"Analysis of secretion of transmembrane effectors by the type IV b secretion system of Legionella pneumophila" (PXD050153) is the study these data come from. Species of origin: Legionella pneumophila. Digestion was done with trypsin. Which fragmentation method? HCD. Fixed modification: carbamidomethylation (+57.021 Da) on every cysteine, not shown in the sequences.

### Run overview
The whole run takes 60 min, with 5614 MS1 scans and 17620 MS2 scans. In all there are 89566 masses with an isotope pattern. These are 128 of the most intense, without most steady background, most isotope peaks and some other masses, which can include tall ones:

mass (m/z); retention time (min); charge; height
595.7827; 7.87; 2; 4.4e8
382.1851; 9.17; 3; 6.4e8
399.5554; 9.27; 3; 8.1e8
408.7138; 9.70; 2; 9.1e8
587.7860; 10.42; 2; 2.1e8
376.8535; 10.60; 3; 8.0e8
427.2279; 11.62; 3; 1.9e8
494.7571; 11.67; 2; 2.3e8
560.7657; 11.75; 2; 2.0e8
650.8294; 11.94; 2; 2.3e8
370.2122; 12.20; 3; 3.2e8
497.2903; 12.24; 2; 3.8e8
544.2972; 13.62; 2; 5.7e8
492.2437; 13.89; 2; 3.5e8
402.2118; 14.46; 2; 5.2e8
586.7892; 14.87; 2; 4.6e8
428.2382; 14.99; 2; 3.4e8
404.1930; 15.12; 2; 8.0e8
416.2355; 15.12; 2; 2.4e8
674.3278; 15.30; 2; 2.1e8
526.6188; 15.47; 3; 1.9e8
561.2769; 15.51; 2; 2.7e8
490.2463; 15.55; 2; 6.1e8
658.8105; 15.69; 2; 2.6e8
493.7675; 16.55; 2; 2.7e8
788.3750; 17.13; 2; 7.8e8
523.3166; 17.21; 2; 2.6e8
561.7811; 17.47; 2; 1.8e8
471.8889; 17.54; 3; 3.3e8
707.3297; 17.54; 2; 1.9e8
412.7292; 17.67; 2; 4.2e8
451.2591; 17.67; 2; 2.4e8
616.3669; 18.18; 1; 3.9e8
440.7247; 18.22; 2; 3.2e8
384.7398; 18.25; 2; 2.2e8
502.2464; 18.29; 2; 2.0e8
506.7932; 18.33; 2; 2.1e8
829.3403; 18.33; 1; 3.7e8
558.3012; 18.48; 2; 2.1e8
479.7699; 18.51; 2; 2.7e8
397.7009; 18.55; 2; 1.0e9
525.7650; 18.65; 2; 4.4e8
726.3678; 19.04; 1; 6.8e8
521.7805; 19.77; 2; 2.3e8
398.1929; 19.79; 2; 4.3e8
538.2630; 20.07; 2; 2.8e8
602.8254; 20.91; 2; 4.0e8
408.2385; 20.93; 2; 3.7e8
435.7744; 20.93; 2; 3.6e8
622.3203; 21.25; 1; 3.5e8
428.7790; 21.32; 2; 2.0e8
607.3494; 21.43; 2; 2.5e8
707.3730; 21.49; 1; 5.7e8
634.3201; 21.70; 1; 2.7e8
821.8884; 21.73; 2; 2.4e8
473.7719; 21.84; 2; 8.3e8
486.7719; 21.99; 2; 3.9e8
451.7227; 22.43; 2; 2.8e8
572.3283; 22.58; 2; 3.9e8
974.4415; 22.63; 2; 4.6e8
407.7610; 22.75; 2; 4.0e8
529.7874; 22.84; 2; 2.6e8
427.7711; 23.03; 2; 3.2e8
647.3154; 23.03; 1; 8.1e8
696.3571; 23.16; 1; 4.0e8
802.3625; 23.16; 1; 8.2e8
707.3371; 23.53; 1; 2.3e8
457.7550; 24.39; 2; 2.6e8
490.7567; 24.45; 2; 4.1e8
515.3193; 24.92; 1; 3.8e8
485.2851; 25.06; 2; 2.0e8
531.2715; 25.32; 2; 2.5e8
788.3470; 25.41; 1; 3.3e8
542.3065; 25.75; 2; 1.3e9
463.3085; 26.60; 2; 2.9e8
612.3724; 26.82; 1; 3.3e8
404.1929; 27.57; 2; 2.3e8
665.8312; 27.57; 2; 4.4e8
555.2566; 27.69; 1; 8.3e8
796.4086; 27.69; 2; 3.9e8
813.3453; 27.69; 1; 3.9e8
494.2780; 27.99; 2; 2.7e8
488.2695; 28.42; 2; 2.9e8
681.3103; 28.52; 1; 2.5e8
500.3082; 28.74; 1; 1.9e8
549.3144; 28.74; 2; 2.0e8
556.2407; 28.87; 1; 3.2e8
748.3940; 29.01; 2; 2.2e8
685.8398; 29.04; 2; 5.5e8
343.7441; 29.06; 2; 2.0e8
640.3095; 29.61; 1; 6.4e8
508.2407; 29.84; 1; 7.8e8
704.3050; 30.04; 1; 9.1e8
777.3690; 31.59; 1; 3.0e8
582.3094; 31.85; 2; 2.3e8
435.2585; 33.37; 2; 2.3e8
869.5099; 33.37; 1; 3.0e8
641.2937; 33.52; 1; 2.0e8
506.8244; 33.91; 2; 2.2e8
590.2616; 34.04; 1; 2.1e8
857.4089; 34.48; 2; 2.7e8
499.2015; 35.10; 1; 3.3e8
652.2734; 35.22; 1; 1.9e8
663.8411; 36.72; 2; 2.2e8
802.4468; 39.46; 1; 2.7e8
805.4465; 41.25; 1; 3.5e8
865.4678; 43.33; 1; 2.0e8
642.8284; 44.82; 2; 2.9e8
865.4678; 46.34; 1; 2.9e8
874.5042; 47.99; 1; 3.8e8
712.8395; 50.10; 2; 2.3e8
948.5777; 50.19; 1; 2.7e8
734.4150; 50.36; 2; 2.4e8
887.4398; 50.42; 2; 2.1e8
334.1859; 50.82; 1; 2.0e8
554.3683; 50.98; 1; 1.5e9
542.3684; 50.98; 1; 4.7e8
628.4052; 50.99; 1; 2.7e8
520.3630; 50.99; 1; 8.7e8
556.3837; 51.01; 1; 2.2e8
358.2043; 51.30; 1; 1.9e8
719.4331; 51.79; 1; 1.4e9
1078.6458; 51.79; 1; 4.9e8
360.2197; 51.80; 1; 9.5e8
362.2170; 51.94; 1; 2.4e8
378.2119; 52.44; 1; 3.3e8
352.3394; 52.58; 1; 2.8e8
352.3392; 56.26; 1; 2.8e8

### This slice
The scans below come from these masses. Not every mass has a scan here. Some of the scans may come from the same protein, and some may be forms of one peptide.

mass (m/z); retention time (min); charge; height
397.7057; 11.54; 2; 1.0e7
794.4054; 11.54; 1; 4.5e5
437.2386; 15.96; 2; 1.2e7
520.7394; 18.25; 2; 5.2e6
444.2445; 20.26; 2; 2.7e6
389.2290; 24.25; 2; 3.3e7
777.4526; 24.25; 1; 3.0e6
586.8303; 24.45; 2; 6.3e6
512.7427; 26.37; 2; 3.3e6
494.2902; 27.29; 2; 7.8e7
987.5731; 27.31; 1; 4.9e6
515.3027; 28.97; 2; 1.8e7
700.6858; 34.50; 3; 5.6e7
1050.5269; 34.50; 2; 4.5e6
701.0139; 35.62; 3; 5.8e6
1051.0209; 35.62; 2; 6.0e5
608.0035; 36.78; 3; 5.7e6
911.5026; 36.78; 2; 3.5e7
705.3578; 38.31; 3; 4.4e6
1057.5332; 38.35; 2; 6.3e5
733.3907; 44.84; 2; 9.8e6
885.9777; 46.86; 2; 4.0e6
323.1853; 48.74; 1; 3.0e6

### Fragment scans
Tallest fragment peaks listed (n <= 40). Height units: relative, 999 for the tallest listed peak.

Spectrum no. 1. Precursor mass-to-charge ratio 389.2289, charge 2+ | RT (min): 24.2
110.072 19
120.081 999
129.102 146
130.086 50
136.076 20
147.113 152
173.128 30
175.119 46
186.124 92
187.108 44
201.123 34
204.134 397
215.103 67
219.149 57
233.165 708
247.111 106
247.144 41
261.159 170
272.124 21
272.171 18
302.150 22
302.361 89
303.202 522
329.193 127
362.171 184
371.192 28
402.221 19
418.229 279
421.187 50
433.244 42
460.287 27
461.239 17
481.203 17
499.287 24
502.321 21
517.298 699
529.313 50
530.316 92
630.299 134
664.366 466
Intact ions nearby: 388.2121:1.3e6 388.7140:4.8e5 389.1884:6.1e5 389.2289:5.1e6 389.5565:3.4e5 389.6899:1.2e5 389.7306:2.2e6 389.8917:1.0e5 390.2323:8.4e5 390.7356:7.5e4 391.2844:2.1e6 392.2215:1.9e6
Marked peaks:
* 120.081 = imm F
* 129.102 = y1-H2O
* 130.086 = y1-NH3
* 147.113 = y1
* 186.124 = y2-H2O
* 187.108 = y2-NH3
* 204.134 = y2
* 215.103 = internal VD
* 219.149 = internal FV-CO
* 233.165 = a2
* 247.144 = internal FV
* 261.159 = b2
* 272.124 = internal DVG
* 303.202 = y3
* 362.171 = internal FVD
* 371.192 = internal VDVG
* 418.229 = y4
* 461.239 = internal FVDV
* 499.287 = y5-H2O
* 517.298 = y5
* 664.366 = y6
Best match: LFVDVGK (high, 99%)
From: DUF1189 domain-containing protein (JBJ86_13235, A0AAN5PJ16)

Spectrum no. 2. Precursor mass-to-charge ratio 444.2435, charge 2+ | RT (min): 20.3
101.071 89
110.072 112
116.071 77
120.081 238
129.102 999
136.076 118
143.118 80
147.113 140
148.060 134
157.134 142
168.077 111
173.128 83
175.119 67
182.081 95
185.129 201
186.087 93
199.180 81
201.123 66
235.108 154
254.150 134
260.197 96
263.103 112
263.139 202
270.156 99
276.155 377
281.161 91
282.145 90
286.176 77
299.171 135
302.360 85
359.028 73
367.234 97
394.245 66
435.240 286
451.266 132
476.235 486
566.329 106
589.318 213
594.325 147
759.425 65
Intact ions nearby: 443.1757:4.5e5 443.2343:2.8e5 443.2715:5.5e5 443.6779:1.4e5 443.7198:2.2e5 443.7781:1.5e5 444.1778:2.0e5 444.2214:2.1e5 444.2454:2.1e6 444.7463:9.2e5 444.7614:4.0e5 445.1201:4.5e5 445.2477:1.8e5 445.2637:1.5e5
Marked peaks:
* 101.071 = a1
* 148.060 = y1
* 168.077 = b2-H2O
* 186.087 = b2
* 276.155 = y2
* 281.161 = b3-H2O
* 282.145 = b3-NH3
* 299.171 = b3
* 394.245 = b4-H2O
* 435.240 = precursor-H2O++
* 451.266 = b5-H2O
* 476.235 = y4
* 589.318 = y5
* 594.325 = b6-H2O
* 759.425 = y7
Best match: QGLLGE[+14.0157]KE (fairly high, 90%)
From: IcmV (icmV, Q5ZS32)

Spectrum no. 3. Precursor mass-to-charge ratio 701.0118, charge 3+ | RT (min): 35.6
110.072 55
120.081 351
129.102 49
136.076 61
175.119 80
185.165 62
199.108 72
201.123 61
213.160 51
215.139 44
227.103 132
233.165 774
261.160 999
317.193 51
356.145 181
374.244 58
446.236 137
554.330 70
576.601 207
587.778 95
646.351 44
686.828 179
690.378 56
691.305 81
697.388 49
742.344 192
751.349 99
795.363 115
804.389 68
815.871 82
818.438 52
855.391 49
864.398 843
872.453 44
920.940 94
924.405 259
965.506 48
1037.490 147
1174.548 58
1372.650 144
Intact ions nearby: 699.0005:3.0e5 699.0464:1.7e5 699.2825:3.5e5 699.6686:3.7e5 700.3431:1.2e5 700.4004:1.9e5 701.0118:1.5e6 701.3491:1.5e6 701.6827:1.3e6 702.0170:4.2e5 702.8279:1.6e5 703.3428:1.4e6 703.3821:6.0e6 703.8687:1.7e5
Marked peaks:
* 110.072 = imm H
* 120.081 = imm F
* 175.119 = y1
* 199.108 = internal PT
* 227.103 = internal PQ[+0.9840]
* 233.165 = a2
* 261.160 = b2
* 317.193 = y3
* 356.145 = internal PQ[+0.9840]E
* 374.244 = b3
* 446.236 = y4
* 576.601 = y15+++
* 587.778 = y10++
* 686.828 = y12++
* 691.305 = y6-NH3
* 742.344 = y13-H2O++
* 751.349 = y13++
* 795.363 = y7
* 815.871 = y14++
* 855.391 = y15-H2O++
* 864.398 = y15++
* 920.940 = y16++
* 924.405 = y8
* 1037.490 = y9
* 1174.548 = y10
* 1372.650 = y12
Best match: LFIPQ[+0.9840]EPTHIESFDEAAR (high, 99%)
From: IcmV (icmV, Q5ZS32)

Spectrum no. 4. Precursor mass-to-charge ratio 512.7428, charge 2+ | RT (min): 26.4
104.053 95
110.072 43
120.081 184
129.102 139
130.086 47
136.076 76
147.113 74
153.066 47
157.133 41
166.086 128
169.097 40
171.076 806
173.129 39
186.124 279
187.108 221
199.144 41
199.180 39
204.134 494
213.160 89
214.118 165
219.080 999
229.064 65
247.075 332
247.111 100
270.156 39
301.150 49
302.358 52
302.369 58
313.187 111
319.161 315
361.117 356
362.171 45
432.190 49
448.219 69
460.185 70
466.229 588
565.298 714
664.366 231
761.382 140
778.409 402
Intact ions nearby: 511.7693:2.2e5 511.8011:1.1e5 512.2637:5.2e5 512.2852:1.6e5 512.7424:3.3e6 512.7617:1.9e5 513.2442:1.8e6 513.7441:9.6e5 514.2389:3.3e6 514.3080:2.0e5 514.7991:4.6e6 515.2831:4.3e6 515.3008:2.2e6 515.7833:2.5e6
Marked peaks:
* 104.053 = imm M
* 120.081 = imm F
* 129.102 = y1-H2O
* 130.086 = y1-NH3
* 147.113 = y1
* 186.124 = y2-H2O
* 187.108 = y2-NH3
* 199.144 = internal VV
* 204.134 = y2
* 214.118 = internal NV
* 219.080 = a2
* 229.064 = b2-H2O
* 247.075 = b2
* 301.150 = y3-H2O
* 313.187 = internal NVV
* 319.161 = y3
* 361.117 = b3
* 362.171 = internal VFD
* 432.190 = a4
* 448.219 = y4-H2O
* 460.185 = b4
* 466.229 = y4
* 565.298 = y5
* 664.366 = y6
* 761.382 = y7-NH3
* 778.409 = y7
Best match: DMNVVFDGK (high, 99%)
From: DUF1189 domain-containing protein (JBJ86_13235, A0AAN5PJ16)

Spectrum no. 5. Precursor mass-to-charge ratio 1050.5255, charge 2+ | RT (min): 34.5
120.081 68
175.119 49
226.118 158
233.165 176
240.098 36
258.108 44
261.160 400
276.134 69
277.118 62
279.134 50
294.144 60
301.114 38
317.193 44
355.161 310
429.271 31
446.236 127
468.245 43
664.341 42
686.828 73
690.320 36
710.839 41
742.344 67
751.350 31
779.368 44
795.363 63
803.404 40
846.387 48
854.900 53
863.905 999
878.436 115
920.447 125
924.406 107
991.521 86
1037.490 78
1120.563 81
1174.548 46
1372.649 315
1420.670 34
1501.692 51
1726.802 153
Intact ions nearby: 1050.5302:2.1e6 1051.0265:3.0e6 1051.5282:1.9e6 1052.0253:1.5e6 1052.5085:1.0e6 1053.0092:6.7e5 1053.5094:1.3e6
Compared with scan 3, the neutral mass is about 0.98 Da lighter. The peaks in common include that scan's y4, y7, y8, y9, y10, y12, y12++ and y13++. Moved by the same mass, divided by the ion's charge: that scan's y15++ to 863.905, y16++ to 920.447.
Marked peaks:
* 120.081 = imm F
* 175.119 = y1
* 226.118 = internal PQ
* 233.165 = a2
* 240.098 = internal QE-H2O
* 258.108 = internal QE
* 261.160 = b2
* 317.193 = y3
* 355.161 = internal PQE
* 446.236 = y4
* 468.245 = internal IPQE
* 686.828 = y12++
* 690.320 = y6-H2O
* 742.344 = y13-H2O++
* 751.350 = y13++
* 795.363 = y7
* 854.900 = y15-H2O++
* 863.905 = y15++
* 920.447 = y16++
* 924.406 = y8
* 1037.490 = y9
* 1174.548 = y10
* 1372.649 = y12
* 1501.692 = y13
* 1726.802 = y15
Best match: LFIPQEPTHIESFDEAAR (high, 99%)
From: IcmV (icmV, Q5ZS32)

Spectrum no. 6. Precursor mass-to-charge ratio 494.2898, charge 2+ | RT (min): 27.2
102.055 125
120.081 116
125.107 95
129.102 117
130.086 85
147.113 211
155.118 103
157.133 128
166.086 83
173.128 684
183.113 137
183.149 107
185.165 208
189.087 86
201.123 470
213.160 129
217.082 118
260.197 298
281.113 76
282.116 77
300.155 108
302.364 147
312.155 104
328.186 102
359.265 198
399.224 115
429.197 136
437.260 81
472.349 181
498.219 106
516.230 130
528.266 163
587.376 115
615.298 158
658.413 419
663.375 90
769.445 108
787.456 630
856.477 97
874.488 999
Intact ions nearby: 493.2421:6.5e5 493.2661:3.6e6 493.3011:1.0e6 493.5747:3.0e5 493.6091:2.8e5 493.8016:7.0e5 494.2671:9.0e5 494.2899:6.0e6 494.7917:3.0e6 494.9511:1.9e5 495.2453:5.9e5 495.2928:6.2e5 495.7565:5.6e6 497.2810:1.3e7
Marked peaks:
* 102.055 = imm E
* 129.102 = y1-H2O
* 130.086 = y1-NH3
* 147.113 = y1
* 173.128 = a2
* 183.113 = b2-H2O
* 185.165 = internal LV-CO
* 189.087 = internal SE-CO
* 201.123 = b2
* 213.160 = internal LV
* 217.082 = internal SE
* 260.197 = y2
* 300.155 = internal ADL
* 312.155 = b3-H2O
* 328.186 = internal DLV
* 359.265 = y3
* 399.224 = internal ADLV
* 429.197 = internal EADL
* 472.349 = y4
* 498.219 = b5-H2O
* 516.230 = b5
* 587.376 = y5
* 658.413 = y6
* 769.445 = y7-H2O
* 787.456 = y7
* 856.477 = y8-H2O
* 874.488 = y8
Best match: LSEADLVIK (high, 99%)
From: IcmV (icmV, Q5ZS32)

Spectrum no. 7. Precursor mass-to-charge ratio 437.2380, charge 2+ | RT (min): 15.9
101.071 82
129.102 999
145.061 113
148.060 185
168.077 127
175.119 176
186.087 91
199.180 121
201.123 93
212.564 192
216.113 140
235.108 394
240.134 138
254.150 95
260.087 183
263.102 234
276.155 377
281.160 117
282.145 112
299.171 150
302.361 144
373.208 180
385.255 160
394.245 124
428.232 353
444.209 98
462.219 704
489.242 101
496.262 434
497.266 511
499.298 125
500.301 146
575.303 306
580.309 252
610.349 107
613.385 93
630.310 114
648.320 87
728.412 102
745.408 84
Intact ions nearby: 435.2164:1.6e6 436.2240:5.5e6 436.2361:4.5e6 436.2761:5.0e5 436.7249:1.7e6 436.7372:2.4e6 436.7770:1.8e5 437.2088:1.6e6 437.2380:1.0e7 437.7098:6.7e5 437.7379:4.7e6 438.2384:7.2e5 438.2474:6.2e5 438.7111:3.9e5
Compared with scan 2, this peptide measures about 14.01 Da lighter. Shared peaks include scan 2's b2, b3, y1 and y2. Shifted by that mass: scan 2's y4 to 462.219, y5 to 575.303, y7 to 745.408.
Marked peaks:
* 101.071 = a1
* 148.060 = y1
* 168.077 = b2-H2O
* 186.087 = b2
* 276.155 = y2
* 281.160 = b3-H2O
* 282.145 = b3-NH3
* 299.171 = b3
* 373.208 = y7++
* 394.245 = b4-H2O
* 428.232 = precursor-H2O++
* 444.209 = y4-H2O
* 462.219 = y4
* 575.303 = y5
* 580.309 = b6-H2O
* 745.408 = y7
Best match: QGLLGEKE (high, 99%)
From: IcmV (icmV, Q5ZS32)

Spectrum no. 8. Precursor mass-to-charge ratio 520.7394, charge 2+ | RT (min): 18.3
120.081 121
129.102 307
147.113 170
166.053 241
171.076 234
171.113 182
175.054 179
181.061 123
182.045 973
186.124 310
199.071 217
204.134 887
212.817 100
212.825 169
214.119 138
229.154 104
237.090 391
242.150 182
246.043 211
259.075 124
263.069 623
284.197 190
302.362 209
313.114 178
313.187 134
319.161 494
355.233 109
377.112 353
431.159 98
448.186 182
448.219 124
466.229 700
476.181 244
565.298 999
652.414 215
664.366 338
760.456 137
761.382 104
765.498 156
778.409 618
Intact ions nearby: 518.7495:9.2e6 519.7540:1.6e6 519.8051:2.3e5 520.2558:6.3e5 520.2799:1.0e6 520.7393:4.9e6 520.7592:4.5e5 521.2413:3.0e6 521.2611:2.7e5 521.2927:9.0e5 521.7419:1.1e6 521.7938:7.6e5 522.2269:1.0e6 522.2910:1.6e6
Relative to scan 4, the neutral mass is about 15.99 Da heavier. Recurring here: scan 4's y1, y2, y3, y4, y5, y6 and y7. Moved by the same mass: scan 4's b2 to 263.069, b3 to 377.112, b4 to 476.181.
Marked peaks:
* 120.081 = imm F
* 129.102 = y1-H2O
* 147.113 = y1
* 186.124 = y2-H2O
* 199.071 = b2-CH4SO
* 204.134 = y2
* 214.119 = internal NV
* 263.069 = b2
* 313.114 = b3-CH4SO
* 313.187 = internal NVV
* 319.161 = y3
* 377.112 = b3
* 448.186 = a4
* 448.219 = y4-H2O
* 466.229 = y4
* 476.181 = b4
* 565.298 = y5
* 664.366 = y6
* 761.382 = y7-NH3
* 778.409 = y7
Best match: DM[+15.9949]NVVFDGK (high, 99%)
From: DUF1189 domain-containing protein (JBJ86_13235, A0AAN5PJ16)

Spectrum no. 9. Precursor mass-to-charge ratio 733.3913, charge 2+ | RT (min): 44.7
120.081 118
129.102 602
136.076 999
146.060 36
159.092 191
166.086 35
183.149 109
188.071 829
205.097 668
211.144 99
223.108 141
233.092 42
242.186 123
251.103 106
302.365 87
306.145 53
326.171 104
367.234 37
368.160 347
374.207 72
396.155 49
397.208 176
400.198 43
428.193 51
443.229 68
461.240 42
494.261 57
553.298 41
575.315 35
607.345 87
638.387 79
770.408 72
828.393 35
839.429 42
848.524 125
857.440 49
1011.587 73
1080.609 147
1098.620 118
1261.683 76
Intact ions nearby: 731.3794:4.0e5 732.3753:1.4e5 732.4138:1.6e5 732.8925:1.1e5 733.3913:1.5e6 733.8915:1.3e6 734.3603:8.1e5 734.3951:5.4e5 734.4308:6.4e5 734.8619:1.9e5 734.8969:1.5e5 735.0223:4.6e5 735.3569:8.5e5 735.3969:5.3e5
Marked peaks:
* 136.076 = imm Y
* 159.092 = imm W
* 183.149 = internal PI-CO
* 205.097 = y1
* 211.144 = internal PI
* 223.108 = internal YS-CO
* 233.092 = internal YS-H2O
* 242.186 = b2
* 251.103 = internal YS
* 326.171 = internal PID
* 368.160 = y2
* 374.207 = internal PIY
* 397.208 = internal PIDA
* 461.240 = internal PIYS
* 494.261 = internal PIDAP
* 607.345 = internal PIDAPI
* 638.387 = b6
* 828.393 = y6
* 848.524 = b8
* 1011.587 = b9
* 1080.609 = b10-H2O
* 1098.620 = b10
* 1261.683 = b11
Best match: LKPIDAPIYSYW (high, 99%)
From: DUF1189 domain-containing protein (JBJ86_13235, A0AAN5PJ16)

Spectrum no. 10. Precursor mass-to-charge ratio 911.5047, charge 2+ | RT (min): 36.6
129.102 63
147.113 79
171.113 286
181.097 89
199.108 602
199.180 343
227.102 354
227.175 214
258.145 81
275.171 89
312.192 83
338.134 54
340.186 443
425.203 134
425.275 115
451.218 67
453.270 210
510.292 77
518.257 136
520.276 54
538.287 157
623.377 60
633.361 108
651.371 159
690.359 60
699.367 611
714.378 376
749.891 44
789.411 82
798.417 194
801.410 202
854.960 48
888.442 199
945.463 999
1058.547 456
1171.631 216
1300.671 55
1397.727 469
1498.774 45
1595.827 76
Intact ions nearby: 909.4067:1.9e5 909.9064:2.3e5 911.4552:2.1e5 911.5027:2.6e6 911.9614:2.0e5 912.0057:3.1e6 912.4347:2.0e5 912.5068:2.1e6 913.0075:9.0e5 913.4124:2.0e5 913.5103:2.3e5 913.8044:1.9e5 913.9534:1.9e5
Marked peaks:
* 129.102 = y1-H2O
* 147.113 = y1
* 171.113 = internal LG
* 181.097 = internal PT-H2O
* 199.108 = internal PT
* 199.180 = a2
* 227.102 = internal PE
* 227.175 = b2
* 258.145 = y2-NH3
* 275.171 = y2
* 312.192 = internal LPT
* 340.186 = internal PEL
* 425.203 = internal PTPE
* 425.275 = b4
* 453.270 = internal PELL
* 510.292 = internal PELLG
* 518.257 = y4
* 538.287 = internal PTPEL
* 623.377 = a6
* 633.361 = b6-H2O
* 651.371 = b6
* 690.359 = y13-H2O++
* 699.367 = y13++
* 714.378 = y6
* 749.891 = y14++
* 789.411 = y15-H2O++
* 798.417 = y15++
* 801.410 = y7
* 854.960 = y16++
* 888.442 = y8
* 945.463 = y9
* 1058.547 = y10
* 1171.631 = y11
* 1300.671 = y12
* 1397.727 = y13
* 1498.774 = y14
* 1595.827 = y15
Best match: LLPTPELLGSSPVNEQK (high, 99%)
From: DUF1189 domain-containing protein (JBJ86_13235, A0AAN5PJ16)

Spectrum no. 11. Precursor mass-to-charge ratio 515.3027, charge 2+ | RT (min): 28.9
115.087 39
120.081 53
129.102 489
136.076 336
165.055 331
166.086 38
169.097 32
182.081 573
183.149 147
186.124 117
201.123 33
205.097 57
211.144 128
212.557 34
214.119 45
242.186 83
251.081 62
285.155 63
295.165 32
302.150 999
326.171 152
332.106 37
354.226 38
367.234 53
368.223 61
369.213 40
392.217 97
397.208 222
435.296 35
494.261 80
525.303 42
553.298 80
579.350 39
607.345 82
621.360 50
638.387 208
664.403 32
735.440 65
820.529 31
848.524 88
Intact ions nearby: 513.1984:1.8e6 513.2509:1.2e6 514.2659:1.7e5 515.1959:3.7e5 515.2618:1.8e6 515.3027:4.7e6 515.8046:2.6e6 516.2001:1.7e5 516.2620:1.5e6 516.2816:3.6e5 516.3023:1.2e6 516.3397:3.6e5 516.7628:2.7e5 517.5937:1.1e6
Relative to scan 9, this peptide measures about 436.18 Da lighter. Recurring here: scan 9's b2, b6 and b8. Moved by the same mass: that scan's y6 to 392.217 (y3 here).
Marked peaks:
* 136.076 = imm Y
* 182.081 = y1
* 242.186 = b2
* 295.165 = y2
* 326.171 = internal PID
* 368.223 = b7++
* 392.217 = y3
* 397.208 = internal PIDA
* 435.296 = b4-NH3
* 494.261 = internal PIDAP
* 607.345 = internal PIDAPI
* 621.360 = b6-NH3
* 638.387 = b6
* 735.440 = b7
* 820.529 = a8
* 848.524 = b8
Best match: LKPIDAPIY (fairly high, 95%)
From: DUF1189 domain-containing protein (JBJ86_13235, A0AAN5PJ16)

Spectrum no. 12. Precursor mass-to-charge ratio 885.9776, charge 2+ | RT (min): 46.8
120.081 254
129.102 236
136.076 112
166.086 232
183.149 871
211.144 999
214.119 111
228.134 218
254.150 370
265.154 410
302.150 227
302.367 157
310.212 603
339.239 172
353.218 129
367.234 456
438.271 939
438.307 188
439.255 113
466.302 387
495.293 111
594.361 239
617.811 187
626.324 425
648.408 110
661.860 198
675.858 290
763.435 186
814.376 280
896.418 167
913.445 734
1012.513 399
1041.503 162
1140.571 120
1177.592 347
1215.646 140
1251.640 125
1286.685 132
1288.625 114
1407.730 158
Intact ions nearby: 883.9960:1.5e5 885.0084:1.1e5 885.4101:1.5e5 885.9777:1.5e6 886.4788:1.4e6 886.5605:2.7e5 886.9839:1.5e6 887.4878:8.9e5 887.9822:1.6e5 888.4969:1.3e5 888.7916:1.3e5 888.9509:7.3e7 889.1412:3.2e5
Marked peaks:
* 120.081 = imm F
* 129.102 = a2
* 166.086 = y1
* 254.150 = b3
* 265.154 = y2
* 310.212 = internal VPI
* 339.239 = a4
* 367.234 = b4
* 438.271 = internal PIVQ
* 438.307 = a5
* 466.302 = b5
* 594.361 = b6
* 648.408 = internal PIVQPL
* 1177.592 = y10
* 1288.625 = y11-NH3
* 1407.730 = b13
Best match: GVPIVQPLDKDMNVVF (fairly high, 90%)
From: DUF1189 domain-containing protein (JBJ86_13235, A0AAN5PJ16)

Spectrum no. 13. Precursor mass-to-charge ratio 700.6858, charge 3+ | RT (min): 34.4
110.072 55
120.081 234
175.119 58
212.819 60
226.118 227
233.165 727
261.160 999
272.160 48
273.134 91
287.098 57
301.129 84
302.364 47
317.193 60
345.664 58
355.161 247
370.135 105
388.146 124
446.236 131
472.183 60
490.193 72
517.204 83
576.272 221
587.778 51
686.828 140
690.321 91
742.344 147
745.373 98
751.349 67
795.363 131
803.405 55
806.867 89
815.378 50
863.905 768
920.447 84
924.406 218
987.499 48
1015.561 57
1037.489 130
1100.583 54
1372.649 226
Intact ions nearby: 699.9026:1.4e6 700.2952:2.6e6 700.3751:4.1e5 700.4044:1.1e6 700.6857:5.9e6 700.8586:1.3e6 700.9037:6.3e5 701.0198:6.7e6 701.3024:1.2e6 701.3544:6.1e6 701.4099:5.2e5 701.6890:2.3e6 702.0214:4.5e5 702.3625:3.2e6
Same neutral mass as scan 5, at another charge and at about the same time. Shared peaks include scan 5's y7, y8, y9, y12, y12++, y13++, y15++ and y16++.
Marked peaks:
* 110.072 = imm H
* 120.081 = imm F
* 175.119 = y1
* 226.118 = internal PQ
* 233.165 = a2
* 261.160 = b2
* 317.193 = y3
* 345.664 = y6-H2O++
* 355.161 = internal PQE
* 446.236 = y4
* 576.272 = y15+++
* 587.778 = y10++
* 686.828 = y12++
* 690.321 = y6-H2O
* 742.344 = y13-H2O++
* 751.349 = y13++
* 795.363 = y7
* 806.867 = y14-NH3++
* 815.378 = y14++
* 863.905 = y15++
* 920.447 = y16++
* 924.406 = y8
* 1037.489 = y9
* 1372.649 = y12
Best match: LFIPQEPTHIESFDEAAR (high, 99%)
From: IcmV (icmV, Q5ZS32)

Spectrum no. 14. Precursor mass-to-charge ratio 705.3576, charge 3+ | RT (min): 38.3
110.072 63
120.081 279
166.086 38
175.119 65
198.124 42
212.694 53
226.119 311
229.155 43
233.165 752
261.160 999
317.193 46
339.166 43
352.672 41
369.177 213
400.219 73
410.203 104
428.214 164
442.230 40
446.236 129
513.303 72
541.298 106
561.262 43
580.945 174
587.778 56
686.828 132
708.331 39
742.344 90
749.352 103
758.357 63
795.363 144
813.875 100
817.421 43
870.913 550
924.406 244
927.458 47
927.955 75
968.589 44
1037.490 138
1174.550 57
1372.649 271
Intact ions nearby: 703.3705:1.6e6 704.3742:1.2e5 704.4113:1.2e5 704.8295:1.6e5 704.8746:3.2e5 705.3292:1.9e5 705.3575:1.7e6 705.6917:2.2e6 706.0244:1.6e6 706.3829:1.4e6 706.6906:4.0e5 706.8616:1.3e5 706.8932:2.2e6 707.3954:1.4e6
Relative to scan 5, the neutral mass is about 14.01 Da heavier. Shared peaks include that scan's y3, y4, y7, y8, y9, y10, y12 and y12++. Shifted by that mass, divided by the ion's charge: that scan's y13++ to 758.357, y15++ to 870.913, y16++ to 927.458.
Marked peaks:
* 110.072 = imm H
* 120.081 = imm F
* 175.119 = y1
* 198.124 = internal PQ-CO
* 226.119 = internal PQ
* 233.165 = a2
* 261.160 = b2
* 317.193 = y3
* 369.177 = internal PQE[+14.0157]
* 446.236 = y4
* 561.262 = y5
* 580.945 = y15+++
* 587.778 = y10++
* 686.828 = y12++
* 708.331 = y6
* 749.352 = y13-H2O++
* 758.357 = y13++
* 795.363 = y7
* 813.875 = y14-NH3++
* 870.913 = y15++
* 924.406 = y8
* 927.458 = y16++
* 927.955 = y16++ isotope
* 1037.490 = y9
* 1174.550 = y10
* 1372.649 = y12
Best match: LFIPQE[+14.0157]PTHIESFDEAAR (fairly high, 90%)
From: IcmV (icmV, Q5ZS32)

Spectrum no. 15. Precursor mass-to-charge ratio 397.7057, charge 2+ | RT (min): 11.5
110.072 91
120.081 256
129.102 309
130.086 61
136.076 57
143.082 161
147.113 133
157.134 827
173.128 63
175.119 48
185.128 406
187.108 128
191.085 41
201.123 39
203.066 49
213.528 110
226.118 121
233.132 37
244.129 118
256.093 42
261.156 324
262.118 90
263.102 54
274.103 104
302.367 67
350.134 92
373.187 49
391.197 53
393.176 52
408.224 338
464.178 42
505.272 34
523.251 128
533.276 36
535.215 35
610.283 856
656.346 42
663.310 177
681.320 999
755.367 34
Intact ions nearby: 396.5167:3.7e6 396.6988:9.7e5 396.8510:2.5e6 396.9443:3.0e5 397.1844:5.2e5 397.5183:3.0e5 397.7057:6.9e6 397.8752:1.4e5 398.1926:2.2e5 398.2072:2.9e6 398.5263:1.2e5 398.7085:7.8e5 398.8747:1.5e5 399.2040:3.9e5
Marked peaks:
* 120.081 = imm F
* 129.102 = y1-H2O
* 130.086 = y1-NH3
* 147.113 = y1
* 157.134 = a2
* 185.128 = b2
* 203.066 = internal SD
* 244.129 = y2-NH3
* 256.093 = internal ASD-H2O
* 261.156 = y2
* 262.118 = internal FN
* 263.102 = internal DF
* 274.103 = internal ASD
* 350.134 = internal SDF
* 391.197 = y3-NH3
* 408.224 = y3
* 464.178 = internal SDFN
* 523.251 = y4
* 610.283 = y5
* 663.310 = y6-H2O
* 681.320 = y6
Best match: IASDFNK (high, 99%)
From: DUF1189 domain-containing protein (JBJ86_13235, A0AAN5PJ16)

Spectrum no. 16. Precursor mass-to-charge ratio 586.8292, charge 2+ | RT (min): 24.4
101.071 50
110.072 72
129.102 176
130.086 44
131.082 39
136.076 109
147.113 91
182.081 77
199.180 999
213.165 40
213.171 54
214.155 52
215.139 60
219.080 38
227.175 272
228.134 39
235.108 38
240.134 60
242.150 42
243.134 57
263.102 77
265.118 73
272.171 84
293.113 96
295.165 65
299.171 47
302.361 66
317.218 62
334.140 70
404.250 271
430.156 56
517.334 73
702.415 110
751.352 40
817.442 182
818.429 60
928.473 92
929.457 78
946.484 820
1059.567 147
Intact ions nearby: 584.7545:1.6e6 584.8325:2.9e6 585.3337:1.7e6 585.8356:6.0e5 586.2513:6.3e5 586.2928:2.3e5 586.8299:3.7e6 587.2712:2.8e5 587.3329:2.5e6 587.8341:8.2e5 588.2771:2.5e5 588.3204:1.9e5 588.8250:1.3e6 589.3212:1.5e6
Marked peaks:
* 129.102 = y1-H2O
* 130.086 = y1-NH3
* 147.113 = y1
* 199.180 = a2
* 215.139 = internal IQ[+0.9840]-CO
* 227.175 = b2
* 243.134 = internal IQ[+0.9840]
* 299.171 = internal NAI
* 317.218 = y3
* 404.250 = y4
* 430.156 = internal Q[+0.9840]DNA
* 517.334 = y5
* 702.415 = y7
* 817.442 = y8
* 928.473 = y9-H2O
* 929.457 = y9-NH3
* 946.484 = y9
* 1059.567 = y10
Best match: IIQ[+0.9840]DNAISGLK (high, 98%)
From: DUF1189 domain-containing protein (JBJ86_13235, A0AAN5PJ16)

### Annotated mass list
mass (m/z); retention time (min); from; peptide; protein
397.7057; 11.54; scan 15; IASDFNK; DUF1189 domain-containing protein (A0AAN5PJ16)
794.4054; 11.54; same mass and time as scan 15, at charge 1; IASDFNK; DUF1189 domain-containing protein (A0AAN5PJ16)
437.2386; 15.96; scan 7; QGLLGEKE; icmV
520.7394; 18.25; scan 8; DM[+15.9949]NVVFDGK; DUF1189 domain-containing protein (A0AAN5PJ16)
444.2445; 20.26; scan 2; QGLLGE[+14.0157]KE; icmV
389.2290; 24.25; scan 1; LFVDVGK; DUF1189 domain-containing protein (A0AAN5PJ16)
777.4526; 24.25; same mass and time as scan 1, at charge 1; LFVDVGK; DUF1189 domain-containing protein (A0AAN5PJ16)
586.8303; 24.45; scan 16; IIQ[+0.9840]DNAISGLK; DUF1189 domain-containing protein (A0AAN5PJ16)
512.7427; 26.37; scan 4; DMNVVFDGK; DUF1189 domain-containing protein (A0AAN5PJ16)
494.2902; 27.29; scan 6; LSEADLVIK; icmV
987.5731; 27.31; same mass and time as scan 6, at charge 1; LSEADLVIK; icmV
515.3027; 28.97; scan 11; LKPIDAPIY; DUF1189 domain-containing protein (A0AAN5PJ16)
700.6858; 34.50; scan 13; LFIPQEPTHIESFDEAAR; icmV
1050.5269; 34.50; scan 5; LFIPQEPTHIESFDEAAR; icmV
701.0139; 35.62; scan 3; LFIPQ[+0.9840]EPTHIESFDEAAR; icmV
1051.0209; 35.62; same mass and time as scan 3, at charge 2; LFIPQ[+0.9840]EPTHIESFDEAAR; icmV
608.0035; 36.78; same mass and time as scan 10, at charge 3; LLPTPELLGSSPVNEQK; DUF1189 domain-containing protein (A0AAN5PJ16)
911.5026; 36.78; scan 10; LLPTPELLGSSPVNEQK; DUF1189 domain-containing protein (A0AAN5PJ16)
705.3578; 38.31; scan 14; LFIPQE[+14.0157]PTHIESFDEAAR; icmV
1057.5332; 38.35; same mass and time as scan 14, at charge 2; LFIPQE[+14.0157]PTHIESFDEAAR; icmV
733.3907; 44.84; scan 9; LKPIDAPIYSYW; DUF1189 domain-containing protein (A0AAN5PJ16)
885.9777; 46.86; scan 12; GVPIVQPLDKDMNVVF; DUF1189 domain-containing protein (A0AAN5PJ16)
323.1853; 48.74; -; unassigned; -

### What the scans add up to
- Scans 1, 4, 8, 9, 10, 11, 12, 15 and 16: 8 peptides of DUF1189 domain-containing protein (JBJ86_13235, A0AAN5PJ16). These scans cover residues 22-33, 45-51, 76-82, 154-189 and 191-201 of its 305 residues.
- Scans 2, 3, 5, 6, 7, 13 and 14: 3 peptides of IcmV (icmV, Q5ZS32). These scans cover residues 42-59, 63-71 and 144-151 of its 151 residues.